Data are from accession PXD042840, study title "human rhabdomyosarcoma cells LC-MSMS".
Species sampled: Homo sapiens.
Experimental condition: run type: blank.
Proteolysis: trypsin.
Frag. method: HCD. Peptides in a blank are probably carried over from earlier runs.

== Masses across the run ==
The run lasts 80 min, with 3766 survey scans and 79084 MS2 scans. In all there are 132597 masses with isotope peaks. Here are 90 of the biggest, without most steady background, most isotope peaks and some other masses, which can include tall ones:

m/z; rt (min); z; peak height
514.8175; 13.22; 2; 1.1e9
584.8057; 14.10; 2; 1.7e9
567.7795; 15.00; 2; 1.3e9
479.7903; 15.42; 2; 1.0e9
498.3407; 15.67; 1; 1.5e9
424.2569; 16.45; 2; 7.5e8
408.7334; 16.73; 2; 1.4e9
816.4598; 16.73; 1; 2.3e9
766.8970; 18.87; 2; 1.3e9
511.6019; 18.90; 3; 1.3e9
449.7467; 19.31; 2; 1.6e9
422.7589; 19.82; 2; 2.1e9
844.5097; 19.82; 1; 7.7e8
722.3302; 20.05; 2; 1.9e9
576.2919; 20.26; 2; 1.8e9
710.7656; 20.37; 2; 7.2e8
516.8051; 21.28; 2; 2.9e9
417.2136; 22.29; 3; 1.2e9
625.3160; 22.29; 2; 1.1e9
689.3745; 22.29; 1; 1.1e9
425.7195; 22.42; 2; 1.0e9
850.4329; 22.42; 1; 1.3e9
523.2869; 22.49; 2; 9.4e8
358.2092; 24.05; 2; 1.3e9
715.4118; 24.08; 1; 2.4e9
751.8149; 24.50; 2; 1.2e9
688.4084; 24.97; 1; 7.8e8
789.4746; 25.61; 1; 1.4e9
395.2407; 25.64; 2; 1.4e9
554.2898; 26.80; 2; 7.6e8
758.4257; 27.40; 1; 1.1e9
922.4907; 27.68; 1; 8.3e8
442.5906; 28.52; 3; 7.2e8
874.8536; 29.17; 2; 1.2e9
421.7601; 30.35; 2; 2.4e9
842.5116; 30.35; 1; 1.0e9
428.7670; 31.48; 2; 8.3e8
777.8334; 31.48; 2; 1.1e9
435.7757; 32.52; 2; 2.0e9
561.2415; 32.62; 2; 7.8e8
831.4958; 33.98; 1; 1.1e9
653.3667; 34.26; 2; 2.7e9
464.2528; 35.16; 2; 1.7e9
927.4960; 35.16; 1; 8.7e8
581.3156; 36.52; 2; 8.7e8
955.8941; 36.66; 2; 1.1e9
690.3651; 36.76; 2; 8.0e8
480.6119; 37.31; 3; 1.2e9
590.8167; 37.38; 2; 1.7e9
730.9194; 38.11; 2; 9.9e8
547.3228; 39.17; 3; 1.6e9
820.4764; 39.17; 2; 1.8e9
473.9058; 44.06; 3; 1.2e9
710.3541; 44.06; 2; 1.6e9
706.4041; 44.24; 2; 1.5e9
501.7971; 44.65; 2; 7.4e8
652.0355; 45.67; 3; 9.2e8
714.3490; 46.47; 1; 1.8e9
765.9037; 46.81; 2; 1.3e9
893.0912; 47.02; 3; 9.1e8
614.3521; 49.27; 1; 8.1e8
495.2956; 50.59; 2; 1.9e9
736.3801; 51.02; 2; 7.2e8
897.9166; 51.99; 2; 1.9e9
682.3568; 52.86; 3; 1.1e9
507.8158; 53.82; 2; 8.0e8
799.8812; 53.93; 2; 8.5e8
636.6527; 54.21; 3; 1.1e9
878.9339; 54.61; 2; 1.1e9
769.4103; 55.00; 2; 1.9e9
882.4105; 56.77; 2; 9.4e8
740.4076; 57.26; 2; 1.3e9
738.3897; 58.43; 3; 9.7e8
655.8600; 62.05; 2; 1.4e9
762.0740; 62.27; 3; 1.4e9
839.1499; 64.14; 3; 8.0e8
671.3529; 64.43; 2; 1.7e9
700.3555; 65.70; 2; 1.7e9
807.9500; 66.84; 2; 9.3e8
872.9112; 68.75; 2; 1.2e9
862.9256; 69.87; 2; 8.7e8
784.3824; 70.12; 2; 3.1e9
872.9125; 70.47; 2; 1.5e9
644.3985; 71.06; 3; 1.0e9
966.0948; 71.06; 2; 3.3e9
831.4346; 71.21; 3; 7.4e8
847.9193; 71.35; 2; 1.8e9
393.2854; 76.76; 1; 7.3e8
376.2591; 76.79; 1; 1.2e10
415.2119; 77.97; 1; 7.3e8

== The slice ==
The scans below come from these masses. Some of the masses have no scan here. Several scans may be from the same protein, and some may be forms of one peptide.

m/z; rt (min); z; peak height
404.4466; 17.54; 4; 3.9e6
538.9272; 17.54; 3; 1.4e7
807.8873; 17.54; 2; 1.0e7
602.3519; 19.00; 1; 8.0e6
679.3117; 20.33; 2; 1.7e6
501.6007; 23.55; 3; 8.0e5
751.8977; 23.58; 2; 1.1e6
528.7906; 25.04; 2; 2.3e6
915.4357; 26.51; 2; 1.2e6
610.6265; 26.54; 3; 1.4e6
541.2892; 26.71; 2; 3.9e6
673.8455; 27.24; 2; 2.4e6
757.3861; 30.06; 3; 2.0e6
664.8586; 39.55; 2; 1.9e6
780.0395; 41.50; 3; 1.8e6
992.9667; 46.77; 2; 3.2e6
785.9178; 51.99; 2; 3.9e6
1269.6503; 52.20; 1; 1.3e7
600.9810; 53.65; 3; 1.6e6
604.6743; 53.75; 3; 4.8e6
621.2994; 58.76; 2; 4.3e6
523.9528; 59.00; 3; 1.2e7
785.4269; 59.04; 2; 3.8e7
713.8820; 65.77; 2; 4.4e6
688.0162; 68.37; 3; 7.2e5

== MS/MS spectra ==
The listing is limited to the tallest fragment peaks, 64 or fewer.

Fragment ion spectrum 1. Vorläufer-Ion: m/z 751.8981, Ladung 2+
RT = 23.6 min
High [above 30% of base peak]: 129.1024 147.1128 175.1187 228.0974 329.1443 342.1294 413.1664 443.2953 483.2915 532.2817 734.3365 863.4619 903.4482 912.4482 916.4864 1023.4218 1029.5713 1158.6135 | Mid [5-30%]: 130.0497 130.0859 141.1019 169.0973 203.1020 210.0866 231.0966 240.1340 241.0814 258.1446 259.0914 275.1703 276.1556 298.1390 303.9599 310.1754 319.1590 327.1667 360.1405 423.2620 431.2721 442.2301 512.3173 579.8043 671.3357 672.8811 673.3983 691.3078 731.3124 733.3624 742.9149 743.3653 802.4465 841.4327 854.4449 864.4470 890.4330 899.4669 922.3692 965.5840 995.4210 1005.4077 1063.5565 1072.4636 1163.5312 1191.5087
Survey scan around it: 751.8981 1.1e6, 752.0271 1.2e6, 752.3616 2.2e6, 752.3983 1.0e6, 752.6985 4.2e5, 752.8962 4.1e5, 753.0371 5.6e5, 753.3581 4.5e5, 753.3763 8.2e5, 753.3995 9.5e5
Sequence: ASSVEINEEIQKR
Assignment confidence: 0.99
Identified fragments:
  175.1187 y1+
  431.2721 y3+
  673.3983 y5+
  802.4465 y6+
  916.4864 y7+
  1029.5713 y8+
  1158.6135 y9+
  579.8043 y9++
  899.4669 y7-NH3+
  228.0974 b3-H2O+
  327.1667 b4-H2O+

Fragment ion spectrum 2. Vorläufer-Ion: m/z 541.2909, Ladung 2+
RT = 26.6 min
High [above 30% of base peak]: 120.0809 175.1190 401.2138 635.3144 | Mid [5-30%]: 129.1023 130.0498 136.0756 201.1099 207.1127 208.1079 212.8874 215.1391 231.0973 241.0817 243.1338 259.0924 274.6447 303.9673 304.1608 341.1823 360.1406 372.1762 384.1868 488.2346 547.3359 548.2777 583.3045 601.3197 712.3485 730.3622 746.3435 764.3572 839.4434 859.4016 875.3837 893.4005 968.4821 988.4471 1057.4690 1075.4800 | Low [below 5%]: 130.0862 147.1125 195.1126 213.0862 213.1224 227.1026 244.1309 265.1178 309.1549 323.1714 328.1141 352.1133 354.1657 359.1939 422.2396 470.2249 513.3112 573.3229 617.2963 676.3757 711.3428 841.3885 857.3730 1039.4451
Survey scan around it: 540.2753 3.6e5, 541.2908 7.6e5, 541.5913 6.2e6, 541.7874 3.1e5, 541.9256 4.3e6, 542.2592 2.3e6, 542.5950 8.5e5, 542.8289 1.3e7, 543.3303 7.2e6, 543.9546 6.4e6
Sequence: not identified
Part of the spectrum fits: KTEELEEESFPER (3+), giving y1+ 175.1190, y2+ 304.1608, b3+ 359.1939, y3+ 401.2138, b4+ 488.2346, b5+ 601.3197, y5+ 635.3144, b6+ 730.3622, y6+ 764.3572, b7+ 859.4016, y7+ 893.4005, b8+ 988.4471, b9+ 1075.4800

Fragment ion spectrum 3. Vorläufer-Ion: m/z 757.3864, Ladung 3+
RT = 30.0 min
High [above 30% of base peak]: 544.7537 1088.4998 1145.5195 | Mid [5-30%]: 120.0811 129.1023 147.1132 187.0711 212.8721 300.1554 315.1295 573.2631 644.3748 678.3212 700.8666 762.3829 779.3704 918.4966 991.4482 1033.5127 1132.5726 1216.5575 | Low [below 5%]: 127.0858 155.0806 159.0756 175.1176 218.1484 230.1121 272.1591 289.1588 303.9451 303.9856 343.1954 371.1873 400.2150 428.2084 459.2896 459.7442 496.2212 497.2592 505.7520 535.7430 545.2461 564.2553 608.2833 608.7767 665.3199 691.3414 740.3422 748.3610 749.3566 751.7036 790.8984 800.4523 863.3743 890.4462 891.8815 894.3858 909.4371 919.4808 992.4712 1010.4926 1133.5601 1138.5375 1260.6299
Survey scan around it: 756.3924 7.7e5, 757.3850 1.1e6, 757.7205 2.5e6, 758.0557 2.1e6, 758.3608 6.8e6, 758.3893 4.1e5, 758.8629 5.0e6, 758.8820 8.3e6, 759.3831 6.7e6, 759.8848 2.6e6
Sequence: KTC(+57.02)TTVAFTQVN(+0.98)SEDKGALAK
Assignment confidence: 0.98
Identified fragments:
  147.1132 y1+
  218.1484 y2+
  459.2896 y5+
  918.4966 y9+
  459.7442 y9++
  1033.5127 y10+
  1132.5726 y11+
  1260.6299 y12+
  890.4462 y17++
  691.3414 b6+
  762.3829 b7+
  909.4371 b8+
  1010.4926 b9+
  505.7520 b9++
  1138.5375 b10+
  129.1023 y1-H2O+
  343.1954 y7-NH3++
  992.4712 b9-H2O+
  751.7036 prec-NH3+++
  120.0811 Imm-F

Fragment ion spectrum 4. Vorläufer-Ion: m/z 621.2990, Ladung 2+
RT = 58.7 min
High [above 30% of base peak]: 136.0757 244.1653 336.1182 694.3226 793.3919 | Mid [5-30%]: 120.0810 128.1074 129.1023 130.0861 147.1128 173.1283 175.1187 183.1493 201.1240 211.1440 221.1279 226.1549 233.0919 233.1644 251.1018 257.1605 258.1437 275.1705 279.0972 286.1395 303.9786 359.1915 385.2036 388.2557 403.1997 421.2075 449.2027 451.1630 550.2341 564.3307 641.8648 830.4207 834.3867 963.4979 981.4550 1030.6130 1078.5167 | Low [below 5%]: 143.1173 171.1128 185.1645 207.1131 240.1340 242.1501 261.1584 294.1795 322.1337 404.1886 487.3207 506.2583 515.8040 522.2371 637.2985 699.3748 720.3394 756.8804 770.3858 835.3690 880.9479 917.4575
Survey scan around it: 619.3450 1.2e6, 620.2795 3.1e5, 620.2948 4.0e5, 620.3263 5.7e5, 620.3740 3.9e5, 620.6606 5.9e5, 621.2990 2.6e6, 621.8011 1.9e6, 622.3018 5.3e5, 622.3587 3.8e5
Sequence: YDGLVGMFDPK
Assignment confidence: 0.99
Identified fragments:
  147.1128 y1+
  244.1653 y2+
  359.1915 y3+
  506.2583 y4+
  637.2985 y5+
  694.3226 y6+
  793.3919 y7+
  963.4979 y9+
  1078.5167 y10+
  279.0972 b2+
  336.1182 b3+
  449.2027 b4+
  129.1023 y1-H2O+
  130.0861 y1-NH3+
  226.1549 y2-H2O+
  251.1018 a2+
  421.2075 a4+
  143.1173 GL-CO internal
  171.1128 GL internal
  286.1395 DGL internal
  451.1630 GMFD internal
  120.0810 Imm-F
  136.0757 Imm-Y

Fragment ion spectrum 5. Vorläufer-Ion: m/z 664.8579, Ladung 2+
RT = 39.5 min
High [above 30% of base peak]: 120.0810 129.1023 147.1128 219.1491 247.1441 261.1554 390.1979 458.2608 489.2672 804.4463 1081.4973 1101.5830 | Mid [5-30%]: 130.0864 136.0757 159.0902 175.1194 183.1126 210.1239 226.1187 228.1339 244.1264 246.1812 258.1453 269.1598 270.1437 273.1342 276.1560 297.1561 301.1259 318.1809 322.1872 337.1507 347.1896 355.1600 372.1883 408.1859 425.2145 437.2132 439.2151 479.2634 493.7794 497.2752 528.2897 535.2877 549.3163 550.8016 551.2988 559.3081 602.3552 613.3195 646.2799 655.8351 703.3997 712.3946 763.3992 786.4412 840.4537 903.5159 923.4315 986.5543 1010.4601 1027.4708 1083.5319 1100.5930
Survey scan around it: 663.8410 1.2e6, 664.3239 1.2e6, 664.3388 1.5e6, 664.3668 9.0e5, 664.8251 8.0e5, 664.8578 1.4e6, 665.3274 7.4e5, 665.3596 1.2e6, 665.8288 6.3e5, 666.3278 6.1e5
Sequence: AGVN(-17.03)TVTTLVENK
Assignment confidence: 0.75
Competing matches: something else (prob. 0.25)
Identified fragments:
  147.1128 y1+
  261.1554 y2+
  390.1979 y3+
  489.2672 y4+
  602.3552 y5+
  703.3997 y6+
  804.4463 y7+
  903.5159 y8+
  1101.5830 y10+
  551.2988 y10++
  228.1339 b3+
  840.4537 b9+
  129.1023 y1-H2O+
  130.0864 y1-NH3+
  244.1264 y2-NH3+
  372.1883 y3-H2O+
  786.4412 y7-H2O+
  986.5543 y9-H2O+
  493.7794 y9-H2O++
  210.1239 b3-H2O+
  408.1859 b5-H2O+
  355.1600 GVN(-17.03)T internal

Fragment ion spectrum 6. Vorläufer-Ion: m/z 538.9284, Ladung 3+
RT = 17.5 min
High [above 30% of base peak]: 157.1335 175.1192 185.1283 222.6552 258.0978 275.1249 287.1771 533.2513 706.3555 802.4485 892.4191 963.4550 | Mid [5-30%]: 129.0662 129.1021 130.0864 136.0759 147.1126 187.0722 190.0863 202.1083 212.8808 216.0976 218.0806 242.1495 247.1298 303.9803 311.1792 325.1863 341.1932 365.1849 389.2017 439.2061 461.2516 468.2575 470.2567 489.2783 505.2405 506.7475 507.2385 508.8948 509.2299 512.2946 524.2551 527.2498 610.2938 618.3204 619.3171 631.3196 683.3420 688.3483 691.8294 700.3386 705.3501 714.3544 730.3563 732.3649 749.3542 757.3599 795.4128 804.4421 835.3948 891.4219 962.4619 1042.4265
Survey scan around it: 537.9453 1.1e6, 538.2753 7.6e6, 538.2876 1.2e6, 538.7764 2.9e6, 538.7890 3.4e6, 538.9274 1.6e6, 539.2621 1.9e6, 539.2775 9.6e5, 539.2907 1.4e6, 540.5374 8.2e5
Sequence: TNYNDRYDEIRR
Assignment confidence: 0.90
Identified fragments:
  175.1192 y1+
  222.6552 y3++
  287.1771 y4++
  700.3386 y10++
  757.3599 y11++
  505.2405 y11+++
  216.0976 b2+
  1042.4265 b8+
  610.2938 y9-NH3++
  691.8294 y10-NH3++
  533.2513 prec-NH3+++
  136.0759 Imm-Y

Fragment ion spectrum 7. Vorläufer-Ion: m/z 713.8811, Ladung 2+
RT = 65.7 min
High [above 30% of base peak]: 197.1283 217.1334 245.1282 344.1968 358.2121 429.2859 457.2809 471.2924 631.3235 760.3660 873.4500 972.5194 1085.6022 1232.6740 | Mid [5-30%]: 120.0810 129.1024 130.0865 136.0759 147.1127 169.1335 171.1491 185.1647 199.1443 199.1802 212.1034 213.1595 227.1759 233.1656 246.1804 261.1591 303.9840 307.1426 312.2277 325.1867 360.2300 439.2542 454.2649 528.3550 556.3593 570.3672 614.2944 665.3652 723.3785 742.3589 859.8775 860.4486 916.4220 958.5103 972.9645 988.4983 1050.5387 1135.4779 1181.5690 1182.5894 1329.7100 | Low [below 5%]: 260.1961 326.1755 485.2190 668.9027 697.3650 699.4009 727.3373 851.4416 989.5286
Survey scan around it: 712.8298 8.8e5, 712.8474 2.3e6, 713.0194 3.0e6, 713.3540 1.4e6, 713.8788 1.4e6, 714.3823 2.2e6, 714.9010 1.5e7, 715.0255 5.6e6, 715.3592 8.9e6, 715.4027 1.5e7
Sequence: (-17.03)-QTLIQHFQAMVK
Assignment confidence: 0.90
Identified fragments:
  147.1127 y1+
  246.1804 y2+
  723.3785 y6+
  860.4486 y7+
  988.4983 y8+
  326.1755 b3+
  439.2542 b4+
  851.4416 b7+
  1050.5387 b9+
  1181.5690 b10+
  129.1024 y1-H2O+
  130.0865 y1-NH3+
  120.0810 Imm-F

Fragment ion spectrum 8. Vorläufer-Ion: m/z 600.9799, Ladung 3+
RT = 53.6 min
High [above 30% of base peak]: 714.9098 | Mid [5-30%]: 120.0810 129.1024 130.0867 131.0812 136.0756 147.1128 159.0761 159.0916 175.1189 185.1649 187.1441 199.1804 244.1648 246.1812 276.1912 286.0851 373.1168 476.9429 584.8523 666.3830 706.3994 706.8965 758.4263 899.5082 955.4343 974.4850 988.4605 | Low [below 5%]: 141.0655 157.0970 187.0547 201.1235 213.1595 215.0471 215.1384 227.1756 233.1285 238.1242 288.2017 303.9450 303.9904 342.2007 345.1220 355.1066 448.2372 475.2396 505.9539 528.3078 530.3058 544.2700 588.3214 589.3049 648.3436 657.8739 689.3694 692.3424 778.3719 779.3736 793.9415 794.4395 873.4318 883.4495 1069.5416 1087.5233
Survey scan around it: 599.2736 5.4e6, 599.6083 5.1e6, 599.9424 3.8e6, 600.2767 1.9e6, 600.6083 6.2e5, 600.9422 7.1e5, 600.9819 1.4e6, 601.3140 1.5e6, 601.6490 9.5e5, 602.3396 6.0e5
Sequence: C(+39.99)AASPYLRPLTLHYR
Assignment confidence: 0.75
Competing matches: something else (prob. 0.25)
Identified fragments:
  175.1189 y1+
  475.2396 y3+
  238.1242 y3++
  588.3214 y4+
  689.3694 y5+
  899.5082 y7+
  528.3078 y8++
  584.8523 y9++
  666.3830 y10++
  714.9098 y11++
  758.4263 y12++
  505.9539 y12+++
  793.9415 y13++
  215.0471 b2+
  286.0851 b3+
  373.1168 b4+
  657.8739 y10-NH3++
  706.3994 y11-NH3++
  355.1066 b4-H2O+
  187.0547 a2+
  345.1220 a4+
  131.0812 AS-CO internal
  141.0655 AS-H2O internal
  159.0761 AS internal
  187.1441 LT-CO internal
  215.1384 LT internal
  530.3058 PYLR internal
  136.0756 Imm-Y
  706.8965 y11-NH3++ isotope
  794.4395 y13++ isotope

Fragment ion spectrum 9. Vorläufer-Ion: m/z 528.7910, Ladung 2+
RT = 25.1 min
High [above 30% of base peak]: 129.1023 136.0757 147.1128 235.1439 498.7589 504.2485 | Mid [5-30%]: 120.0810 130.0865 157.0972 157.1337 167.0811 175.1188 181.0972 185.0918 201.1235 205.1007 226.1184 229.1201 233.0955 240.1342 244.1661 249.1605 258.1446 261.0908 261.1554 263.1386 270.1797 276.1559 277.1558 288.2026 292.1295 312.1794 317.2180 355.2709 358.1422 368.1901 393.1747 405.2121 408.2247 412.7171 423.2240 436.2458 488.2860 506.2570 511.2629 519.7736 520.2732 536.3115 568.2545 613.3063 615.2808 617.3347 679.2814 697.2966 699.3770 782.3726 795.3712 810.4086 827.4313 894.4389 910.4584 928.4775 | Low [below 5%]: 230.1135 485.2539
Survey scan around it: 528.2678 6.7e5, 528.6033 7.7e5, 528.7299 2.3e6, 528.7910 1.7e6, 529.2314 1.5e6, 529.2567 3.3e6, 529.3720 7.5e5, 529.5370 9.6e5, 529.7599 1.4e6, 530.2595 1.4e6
Sequence: KTQYLFEK
Assignment confidence: 0.99
Identified fragments:
  147.1128 y1+
  276.1559 y2+
  423.2240 y3+
  536.3115 y4+
  699.3770 y5+
  827.4313 y6+
  928.4775 y7+
  129.1023 y1-H2O+
  130.0865 y1-NH3+
  258.1446 y2-H2O+
  405.2121 y3-H2O+
  810.4086 y6-NH3+
  504.2485 b4-NH3+
  617.3347 b5-NH3+
  520.2732 prec-NH3++
  393.1747 TQY internal
  120.0810 Imm-F
  136.0757 Imm-Y

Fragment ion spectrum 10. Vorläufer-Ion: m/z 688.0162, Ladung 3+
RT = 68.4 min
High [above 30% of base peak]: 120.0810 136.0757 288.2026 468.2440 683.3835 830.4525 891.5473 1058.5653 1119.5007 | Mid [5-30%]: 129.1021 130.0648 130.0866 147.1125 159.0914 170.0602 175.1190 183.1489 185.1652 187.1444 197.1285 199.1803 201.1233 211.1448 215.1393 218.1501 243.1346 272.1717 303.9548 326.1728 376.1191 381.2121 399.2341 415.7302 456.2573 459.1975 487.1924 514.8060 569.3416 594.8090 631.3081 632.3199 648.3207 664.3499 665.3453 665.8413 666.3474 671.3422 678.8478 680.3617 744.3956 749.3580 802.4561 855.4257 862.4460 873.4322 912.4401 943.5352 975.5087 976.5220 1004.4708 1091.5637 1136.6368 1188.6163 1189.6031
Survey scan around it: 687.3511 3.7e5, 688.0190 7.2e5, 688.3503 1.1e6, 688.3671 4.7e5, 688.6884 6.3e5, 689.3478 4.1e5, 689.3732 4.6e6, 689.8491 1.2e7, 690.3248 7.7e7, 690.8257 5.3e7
Sequence: RIEGLNFLDMELYSYAK
Assignment confidence: 0.99
Identified fragments:
  147.1125 y1+
  218.1501 y2+
  381.2121 y3+
  468.2440 y4+
  631.3081 y5+
  744.3956 y6+
  873.4322 y7+
  1004.4708 y8+
  1119.5007 y9+
  399.2341 b3+
  456.2573 b4+
  569.3416 b5+
  683.3835 b6+
  830.4525 b7+
  415.7302 b7++
  943.5352 b8+
  1058.5653 b9+
  1189.6031 b10+
  129.1021 y1-H2O+
  130.0866 y1-NH3+
  201.1233 y2-NH3+
  855.4257 y7-H2O+
  802.4561 a7+
  215.1393 IE-CO internal
  243.1346 IE internal
  376.1191 DME internal
  120.0810 Imm-F
  136.0757 Imm-Y

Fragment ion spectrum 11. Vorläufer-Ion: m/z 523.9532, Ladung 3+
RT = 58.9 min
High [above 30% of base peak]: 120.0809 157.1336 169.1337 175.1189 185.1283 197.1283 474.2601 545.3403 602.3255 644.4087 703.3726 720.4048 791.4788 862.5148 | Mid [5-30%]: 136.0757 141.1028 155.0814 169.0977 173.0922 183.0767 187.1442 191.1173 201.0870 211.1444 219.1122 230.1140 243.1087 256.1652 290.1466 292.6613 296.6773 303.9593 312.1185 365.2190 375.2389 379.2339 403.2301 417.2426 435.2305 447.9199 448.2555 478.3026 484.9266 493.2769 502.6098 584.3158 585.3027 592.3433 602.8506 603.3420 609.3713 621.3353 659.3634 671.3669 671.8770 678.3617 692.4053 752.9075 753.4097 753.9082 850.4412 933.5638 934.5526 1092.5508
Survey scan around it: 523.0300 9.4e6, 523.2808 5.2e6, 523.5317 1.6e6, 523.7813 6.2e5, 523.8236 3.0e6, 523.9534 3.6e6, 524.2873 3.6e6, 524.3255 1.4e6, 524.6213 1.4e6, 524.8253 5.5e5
Sequence: VPPAINQFTQALDR
Assignment confidence: 0.99
Identified fragments:
  175.1189 y1+
  290.1466 y2+
  403.2301 y3+
  602.3255 y5+
  703.3726 y6+
  850.4412 y7+
  1092.5508 y9+
  197.1283 b2+
  365.2190 b4+
  478.3026 b5+
  592.3433 b6+
  720.4048 b7+
  584.3158 y5-H2O+
  585.3027 y5-NH3+
  292.6613 y5-H2O++
  678.3617 y12-H2O++
  169.1337 a2+
  692.4053 a7+
  141.1028 PA-CO internal
  157.1336 AI-CO internal
  169.0977 PA internal
  185.1283 AI internal
  230.1140 TQ internal
  243.1087 NQ internal
  379.2339 PPAI internal
  493.2769 PPAIN internal
  621.3353 PPAINQ internal
  120.0809 Imm-F

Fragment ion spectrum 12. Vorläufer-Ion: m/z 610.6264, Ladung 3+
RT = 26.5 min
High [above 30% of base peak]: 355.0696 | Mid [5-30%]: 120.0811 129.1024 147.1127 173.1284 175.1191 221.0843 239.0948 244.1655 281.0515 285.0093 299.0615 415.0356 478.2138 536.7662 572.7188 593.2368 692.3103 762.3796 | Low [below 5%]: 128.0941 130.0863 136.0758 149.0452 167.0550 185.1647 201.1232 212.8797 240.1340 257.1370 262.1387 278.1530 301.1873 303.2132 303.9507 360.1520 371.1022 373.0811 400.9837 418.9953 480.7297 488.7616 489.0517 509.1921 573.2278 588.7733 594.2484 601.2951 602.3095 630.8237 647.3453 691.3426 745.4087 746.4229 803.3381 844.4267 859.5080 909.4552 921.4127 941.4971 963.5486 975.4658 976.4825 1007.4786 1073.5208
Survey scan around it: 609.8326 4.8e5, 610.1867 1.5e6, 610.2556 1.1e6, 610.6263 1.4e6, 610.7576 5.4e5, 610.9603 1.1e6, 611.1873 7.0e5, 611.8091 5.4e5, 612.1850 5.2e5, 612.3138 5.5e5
Compared with scan 3, this peptide measures about 440.28 Da lighter. The peaks in common include that scan's b6+, b7+, b8+ and y1+. Shifted by that mass: that scan's y9+ to 478.2138 (y4+ here), y10+ to 593.2368 (y5+ here).
Sequence: KTC(+57.02)TTVAFTQVN(+0.98)SEDK
Assignment confidence: 0.99
Identified fragments:
  147.1127 y1+
  262.1387 y2+
  478.2138 y4+
  593.2368 y5+
  692.3103 y6+
  921.4127 y8+
  691.3426 b6+
  762.3796 b7+
  909.4552 b8+
  129.1024 y1-H2O+
  130.0863 y1-NH3+
  803.3381 y7-NH3+
  120.0811 Imm-F

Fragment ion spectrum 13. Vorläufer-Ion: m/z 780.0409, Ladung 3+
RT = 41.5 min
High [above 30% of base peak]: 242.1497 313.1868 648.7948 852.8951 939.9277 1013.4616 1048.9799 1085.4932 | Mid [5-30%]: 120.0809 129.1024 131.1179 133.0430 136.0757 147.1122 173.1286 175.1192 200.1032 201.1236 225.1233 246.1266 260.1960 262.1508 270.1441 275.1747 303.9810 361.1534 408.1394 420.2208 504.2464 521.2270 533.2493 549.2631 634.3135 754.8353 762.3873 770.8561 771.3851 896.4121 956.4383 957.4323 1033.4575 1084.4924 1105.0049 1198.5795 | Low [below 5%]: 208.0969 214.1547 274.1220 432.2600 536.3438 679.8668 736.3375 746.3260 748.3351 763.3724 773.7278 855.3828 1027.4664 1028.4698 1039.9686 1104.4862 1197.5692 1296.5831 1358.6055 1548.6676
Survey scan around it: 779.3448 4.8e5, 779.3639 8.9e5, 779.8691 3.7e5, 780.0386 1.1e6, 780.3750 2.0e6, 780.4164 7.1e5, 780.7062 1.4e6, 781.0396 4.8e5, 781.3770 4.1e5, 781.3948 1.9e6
Sequence: LQAFSSPVPDPYRSEDESSAR
Assignment confidence: 0.99
Identified fragments:
  175.1192 y1+
  420.2208 y4+
  549.2631 y5+
  1296.5831 y11+
  648.7948 y11++
  754.8353 y13++
  852.8951 y15++
  896.4121 y16++
  939.9277 y17++
  1013.4616 y18++
  1048.9799 y19++
  242.1497 b2+
  313.1868 b3+
  634.3135 b6+
  746.3260 y13-NH3++
  1039.9686 y19-H2O++
  1104.4862 y20-NH3++
  225.1233 b2-NH3+
  214.1547 a2+
  200.1032 QA internal
  120.0809 Imm-F
  136.0757 Imm-Y

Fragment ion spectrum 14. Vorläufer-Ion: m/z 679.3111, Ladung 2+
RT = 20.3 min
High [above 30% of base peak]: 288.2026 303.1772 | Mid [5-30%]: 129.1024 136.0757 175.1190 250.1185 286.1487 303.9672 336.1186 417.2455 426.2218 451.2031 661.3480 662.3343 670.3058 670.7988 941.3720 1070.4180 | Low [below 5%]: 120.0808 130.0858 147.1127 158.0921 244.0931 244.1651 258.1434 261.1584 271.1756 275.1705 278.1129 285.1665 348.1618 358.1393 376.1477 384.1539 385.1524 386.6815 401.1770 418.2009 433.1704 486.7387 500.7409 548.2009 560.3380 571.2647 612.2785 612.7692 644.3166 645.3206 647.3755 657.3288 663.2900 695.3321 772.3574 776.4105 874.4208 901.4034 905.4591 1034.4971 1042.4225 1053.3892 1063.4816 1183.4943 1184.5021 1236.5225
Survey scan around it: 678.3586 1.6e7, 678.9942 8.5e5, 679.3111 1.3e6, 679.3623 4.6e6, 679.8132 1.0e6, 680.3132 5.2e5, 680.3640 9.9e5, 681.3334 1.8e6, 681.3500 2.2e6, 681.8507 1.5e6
Sequence: NYNDRYDEIR
Assignment confidence: 0.99
Identified fragments:
  175.1190 y1+
  288.2026 y2+
  417.2455 y3+
  695.3321 y5+
  426.2218 y6++
  278.1129 b2+
  663.2900 b5+
  941.3720 b7+
  1070.4180 b8+
  1183.4943 b9+
  158.0921 y1-NH3+
  271.1756 y2-NH3+
  1063.4816 y8-NH3+
  1053.3892 b8-NH3+
  250.1185 a2+
  1042.4225 a8+
  670.3058 prec-H2O++
  670.7988 prec-NH3++
  136.0757 Imm-Y
  1184.5021 b9+ isotope

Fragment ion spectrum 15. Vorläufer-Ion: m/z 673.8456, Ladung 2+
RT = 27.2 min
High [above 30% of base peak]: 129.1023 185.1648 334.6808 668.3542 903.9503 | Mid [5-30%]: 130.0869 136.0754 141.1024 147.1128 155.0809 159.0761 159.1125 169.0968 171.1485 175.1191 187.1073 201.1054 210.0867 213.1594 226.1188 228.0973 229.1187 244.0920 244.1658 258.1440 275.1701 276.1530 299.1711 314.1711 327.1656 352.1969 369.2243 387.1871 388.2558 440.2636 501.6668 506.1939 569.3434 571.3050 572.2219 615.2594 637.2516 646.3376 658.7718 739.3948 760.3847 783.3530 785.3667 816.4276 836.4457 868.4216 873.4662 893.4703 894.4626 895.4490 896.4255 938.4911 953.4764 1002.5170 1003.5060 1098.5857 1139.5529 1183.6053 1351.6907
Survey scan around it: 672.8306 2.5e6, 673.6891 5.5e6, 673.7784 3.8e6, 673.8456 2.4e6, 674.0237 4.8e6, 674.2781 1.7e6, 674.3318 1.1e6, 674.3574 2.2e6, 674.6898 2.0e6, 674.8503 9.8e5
Compared with scan 1, the neutral mass is about 156.11 Da lighter. Moved by the same mass: scan 1's y3+ to 275.1701 (y2+ here), y6+ to 646.3376 (y5+ here), y7+ to 760.3847 (y6+ here), y8+ to 873.4662 (y7+ here), y9+ to 1002.5170 (y8+ here).
Sequence: ASSVEINEEIQK
Assignment confidence: 0.99
Identified fragments:
  147.1128 y1+
  275.1701 y2+
  388.2558 y3+
  646.3376 y5+
  760.3847 y6+
  873.4662 y7+
  1002.5170 y8+
  159.0761 b2+
  129.1023 y1-H2O+
  130.0869 y1-NH3+
  258.1440 y2-NH3+
  228.0973 b3-H2O+
  327.1656 b4-H2O+
Probably co-isolated: IVAERPGTNSTGPAPMAPPR (3+), giving y1+ 175.1191, b2+ 213.1594, y3+ 369.2243, y4+ 440.2636, b5+ 569.3434, y5+ 571.3050, y6+ 668.3542, y7+ 739.3948, y8+ 836.4457, y9+ 893.4703, b12+ 1183.6053, b14+ 1351.6907

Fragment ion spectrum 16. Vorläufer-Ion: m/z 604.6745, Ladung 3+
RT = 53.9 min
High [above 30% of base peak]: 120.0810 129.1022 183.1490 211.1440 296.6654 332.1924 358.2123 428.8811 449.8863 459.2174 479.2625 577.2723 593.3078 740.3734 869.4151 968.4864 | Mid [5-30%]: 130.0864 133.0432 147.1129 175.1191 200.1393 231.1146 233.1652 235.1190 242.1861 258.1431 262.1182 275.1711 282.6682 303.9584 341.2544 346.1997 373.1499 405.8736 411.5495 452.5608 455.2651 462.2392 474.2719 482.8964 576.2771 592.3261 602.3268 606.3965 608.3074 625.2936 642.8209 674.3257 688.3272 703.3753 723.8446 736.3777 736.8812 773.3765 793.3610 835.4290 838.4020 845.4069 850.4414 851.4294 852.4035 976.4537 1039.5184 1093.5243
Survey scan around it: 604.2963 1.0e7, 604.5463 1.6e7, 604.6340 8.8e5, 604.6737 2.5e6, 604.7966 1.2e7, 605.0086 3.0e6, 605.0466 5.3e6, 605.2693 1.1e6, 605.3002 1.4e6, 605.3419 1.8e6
Compared with scan 11, the neutral mass is about 242.16 Da heavier. The peaks in common include scan 11's y1+, y5+, y6+ and y7+.
Sequence: LKVPPAIN(+0.98)QFTQALDR
Assignment confidence: 0.95
Identified fragments:
  175.1191 y1+
  474.2719 y4+
  602.3268 y5+
  703.3753 y6+
  850.4414 y7+
  1093.5243 y9+
  736.3777 y13++
  242.1861 b2+
  341.2544 b3+
  606.3965 b6+
  211.1440 b4-NH3++
  120.0810 Imm-F
  736.8812 y13++ isotope

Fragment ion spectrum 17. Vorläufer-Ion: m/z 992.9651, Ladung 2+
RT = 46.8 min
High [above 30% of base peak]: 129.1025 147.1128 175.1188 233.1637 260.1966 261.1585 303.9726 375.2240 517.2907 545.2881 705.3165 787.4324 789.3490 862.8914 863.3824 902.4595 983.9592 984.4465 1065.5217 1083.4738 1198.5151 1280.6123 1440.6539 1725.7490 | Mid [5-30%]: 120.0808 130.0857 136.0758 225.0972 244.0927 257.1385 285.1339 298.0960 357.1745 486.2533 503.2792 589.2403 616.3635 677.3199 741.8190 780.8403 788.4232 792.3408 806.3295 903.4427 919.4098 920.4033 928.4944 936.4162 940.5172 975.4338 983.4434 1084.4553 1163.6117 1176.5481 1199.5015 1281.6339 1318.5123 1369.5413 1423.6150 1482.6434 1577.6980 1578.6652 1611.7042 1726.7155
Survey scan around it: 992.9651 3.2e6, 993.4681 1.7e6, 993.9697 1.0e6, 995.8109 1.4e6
Sequence: LFFHC(+57.02)SQYN(+0.98)GNLQDLK
Assignment confidence: 0.98
Identified fragments:
  147.1128 y1+
  260.1966 y2+
  375.2240 y3+
  503.2792 y4+
  616.3635 y5+
  787.4324 y7+
  902.4595 y8+
  1065.5217 y9+
  1280.6123 y11+
  1440.6539 y12+
  1577.6980 y13+
  789.3490 y13++
  862.8914 y14++
  936.4162 y15++
  261.1585 b2+
  545.2881 b4+
  705.3165 b5+
  792.3408 b6+
  920.4033 b7+
  1083.4738 b8+
  1198.5151 b9+
  1369.5413 b11+
  1482.6434 b12+
  741.8190 b12++
  1725.7490 b14+
  863.3824 b14++
  129.1025 y1-H2O+
  130.0857 y1-NH3+
  486.2533 y4-NH3+
  1176.5481 y10-NH3+
  1423.6150 y12-NH3+
  780.8403 y13-NH3++
  233.1637 a2+
  517.2907 a4+
  677.3199 a5+
  983.9592 prec-H2O++
  984.4465 prec-NH3++
  244.0927 QD internal
  257.1385 FH-CO internal
  285.1339 FH internal
  298.0960 HC(+57.02) internal
  357.1745 LQD internal
  120.0808 Imm-F
  136.0758 Imm-Y

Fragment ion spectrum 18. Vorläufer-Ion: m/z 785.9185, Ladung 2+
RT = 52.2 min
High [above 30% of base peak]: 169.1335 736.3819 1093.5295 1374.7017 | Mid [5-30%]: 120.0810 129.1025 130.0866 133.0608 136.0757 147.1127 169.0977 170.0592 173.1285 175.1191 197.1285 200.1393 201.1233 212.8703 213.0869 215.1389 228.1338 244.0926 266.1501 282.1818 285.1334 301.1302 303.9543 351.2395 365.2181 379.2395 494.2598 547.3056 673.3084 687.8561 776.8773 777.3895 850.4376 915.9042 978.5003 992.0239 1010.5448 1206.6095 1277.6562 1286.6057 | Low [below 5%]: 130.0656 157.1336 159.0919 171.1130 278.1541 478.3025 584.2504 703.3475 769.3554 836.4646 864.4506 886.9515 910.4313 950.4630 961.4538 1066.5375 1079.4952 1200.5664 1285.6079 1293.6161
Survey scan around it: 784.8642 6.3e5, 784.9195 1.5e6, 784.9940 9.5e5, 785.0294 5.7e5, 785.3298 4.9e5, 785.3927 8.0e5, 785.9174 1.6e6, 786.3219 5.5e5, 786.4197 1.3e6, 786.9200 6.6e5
Relative to scan 11, this peptide measures about 0.98 Da heavier. Recurring here: scan 11's b2+, b4+, b5+, y1+ and y7+. Shifted by that mass: that scan's y9+ to 1093.5295.
Sequence: VPPAIN(+0.98)QFTQALDR
Assignment confidence: 0.99
Identified fragments:
  175.1191 y1+
  850.4376 y7+
  978.5003 y8+
  1093.5295 y9+
  1206.6095 y10+
  1277.6562 y11+
  1374.7017 y12+
  687.8561 y12++
  736.3819 y13++
  197.1285 b2+
  365.2181 b4+
  478.3025 b5+
  169.1335 a2+
  169.0977 PA internal
  244.0926 N(+0.98)Q internal
  266.1501 PPA internal
  282.1818 PAI internal
  494.2598 PPAIN(+0.98) internal
  120.0810 Imm-F

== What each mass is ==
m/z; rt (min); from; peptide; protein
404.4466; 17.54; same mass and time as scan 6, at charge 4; TNYNDRYDEIRR; RPL7A
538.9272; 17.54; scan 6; TNYNDRYDEIRR; RPL7A
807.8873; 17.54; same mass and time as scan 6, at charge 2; TNYNDRYDEIRR; RPL7A
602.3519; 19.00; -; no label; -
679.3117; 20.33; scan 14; NYNDRYDEIR; RPL7A
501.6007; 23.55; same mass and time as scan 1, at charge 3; ASSVEINEEIQKR; HS6ST2
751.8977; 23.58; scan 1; ASSVEINEEIQKR; HS6ST2
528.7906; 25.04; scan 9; KTQYLFEK; HS6ST2
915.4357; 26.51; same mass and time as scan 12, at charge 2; KTC(+57.02)TTVAFTQVN(+0.98)SEDK; RPL7A
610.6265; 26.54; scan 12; KTC(+57.02)TTVAFTQVN(+0.98)SEDK; RPL7A
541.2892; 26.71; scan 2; no label; -
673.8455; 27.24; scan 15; ASSVEINEEIQK; HS6ST2
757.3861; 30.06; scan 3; KTC(+57.02)TTVAFTQVN(+0.98)SEDKGALAK; RPL7A
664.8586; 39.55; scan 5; AGVN(-17.03)TVTTLVENK (uncertain); RPL7A, if the peptide is right
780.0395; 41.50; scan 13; LQAFSSPVPDPYRSEDESSAR; HS6ST2
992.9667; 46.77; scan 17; LFFHC(+57.02)SQYN(+0.98)GNLQDLK; CSDE1
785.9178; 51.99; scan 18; VPPAIN(+0.98)QFTQALDR; RPL7A
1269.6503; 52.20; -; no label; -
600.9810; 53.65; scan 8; C(+39.99)AASPYLRPLTLHYR (uncertain); NUDT14, if the peptide is right
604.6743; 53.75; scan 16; LKVPPAIN(+0.98)QFTQALDR; RPL7A
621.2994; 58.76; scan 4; YDGLVGMFDPK; HARS1 (or a close relative)
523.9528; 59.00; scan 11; VPPAINQFTQALDR; RPL7A
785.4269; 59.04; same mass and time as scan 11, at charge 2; VPPAINQFTQALDR; RPL7A
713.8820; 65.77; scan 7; (-17.03)-QTLIQHFQAMVK; APLP2
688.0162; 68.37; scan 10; RIEGLNFLDMELYSYAK; HS6ST2

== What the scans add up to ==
- Scans 1, 9, 10, 13 and 15: 5 peptides of Heparan-sulfate 6-O-sulfotransferase 2 (HS6ST2, Q96MM7). These scans cover residues 183-203, 439-446 and 464-492 of its 605 residues.
- Scans 3, 6, 11, 12, 14, 16 and 18: 6 peptides of Large ribosomal subunit protein eL8 (RPL7A, P62424). These scans cover residues 74-89, 197-217 and 224-235 of its 266 residues. Scan 5 may belong here too.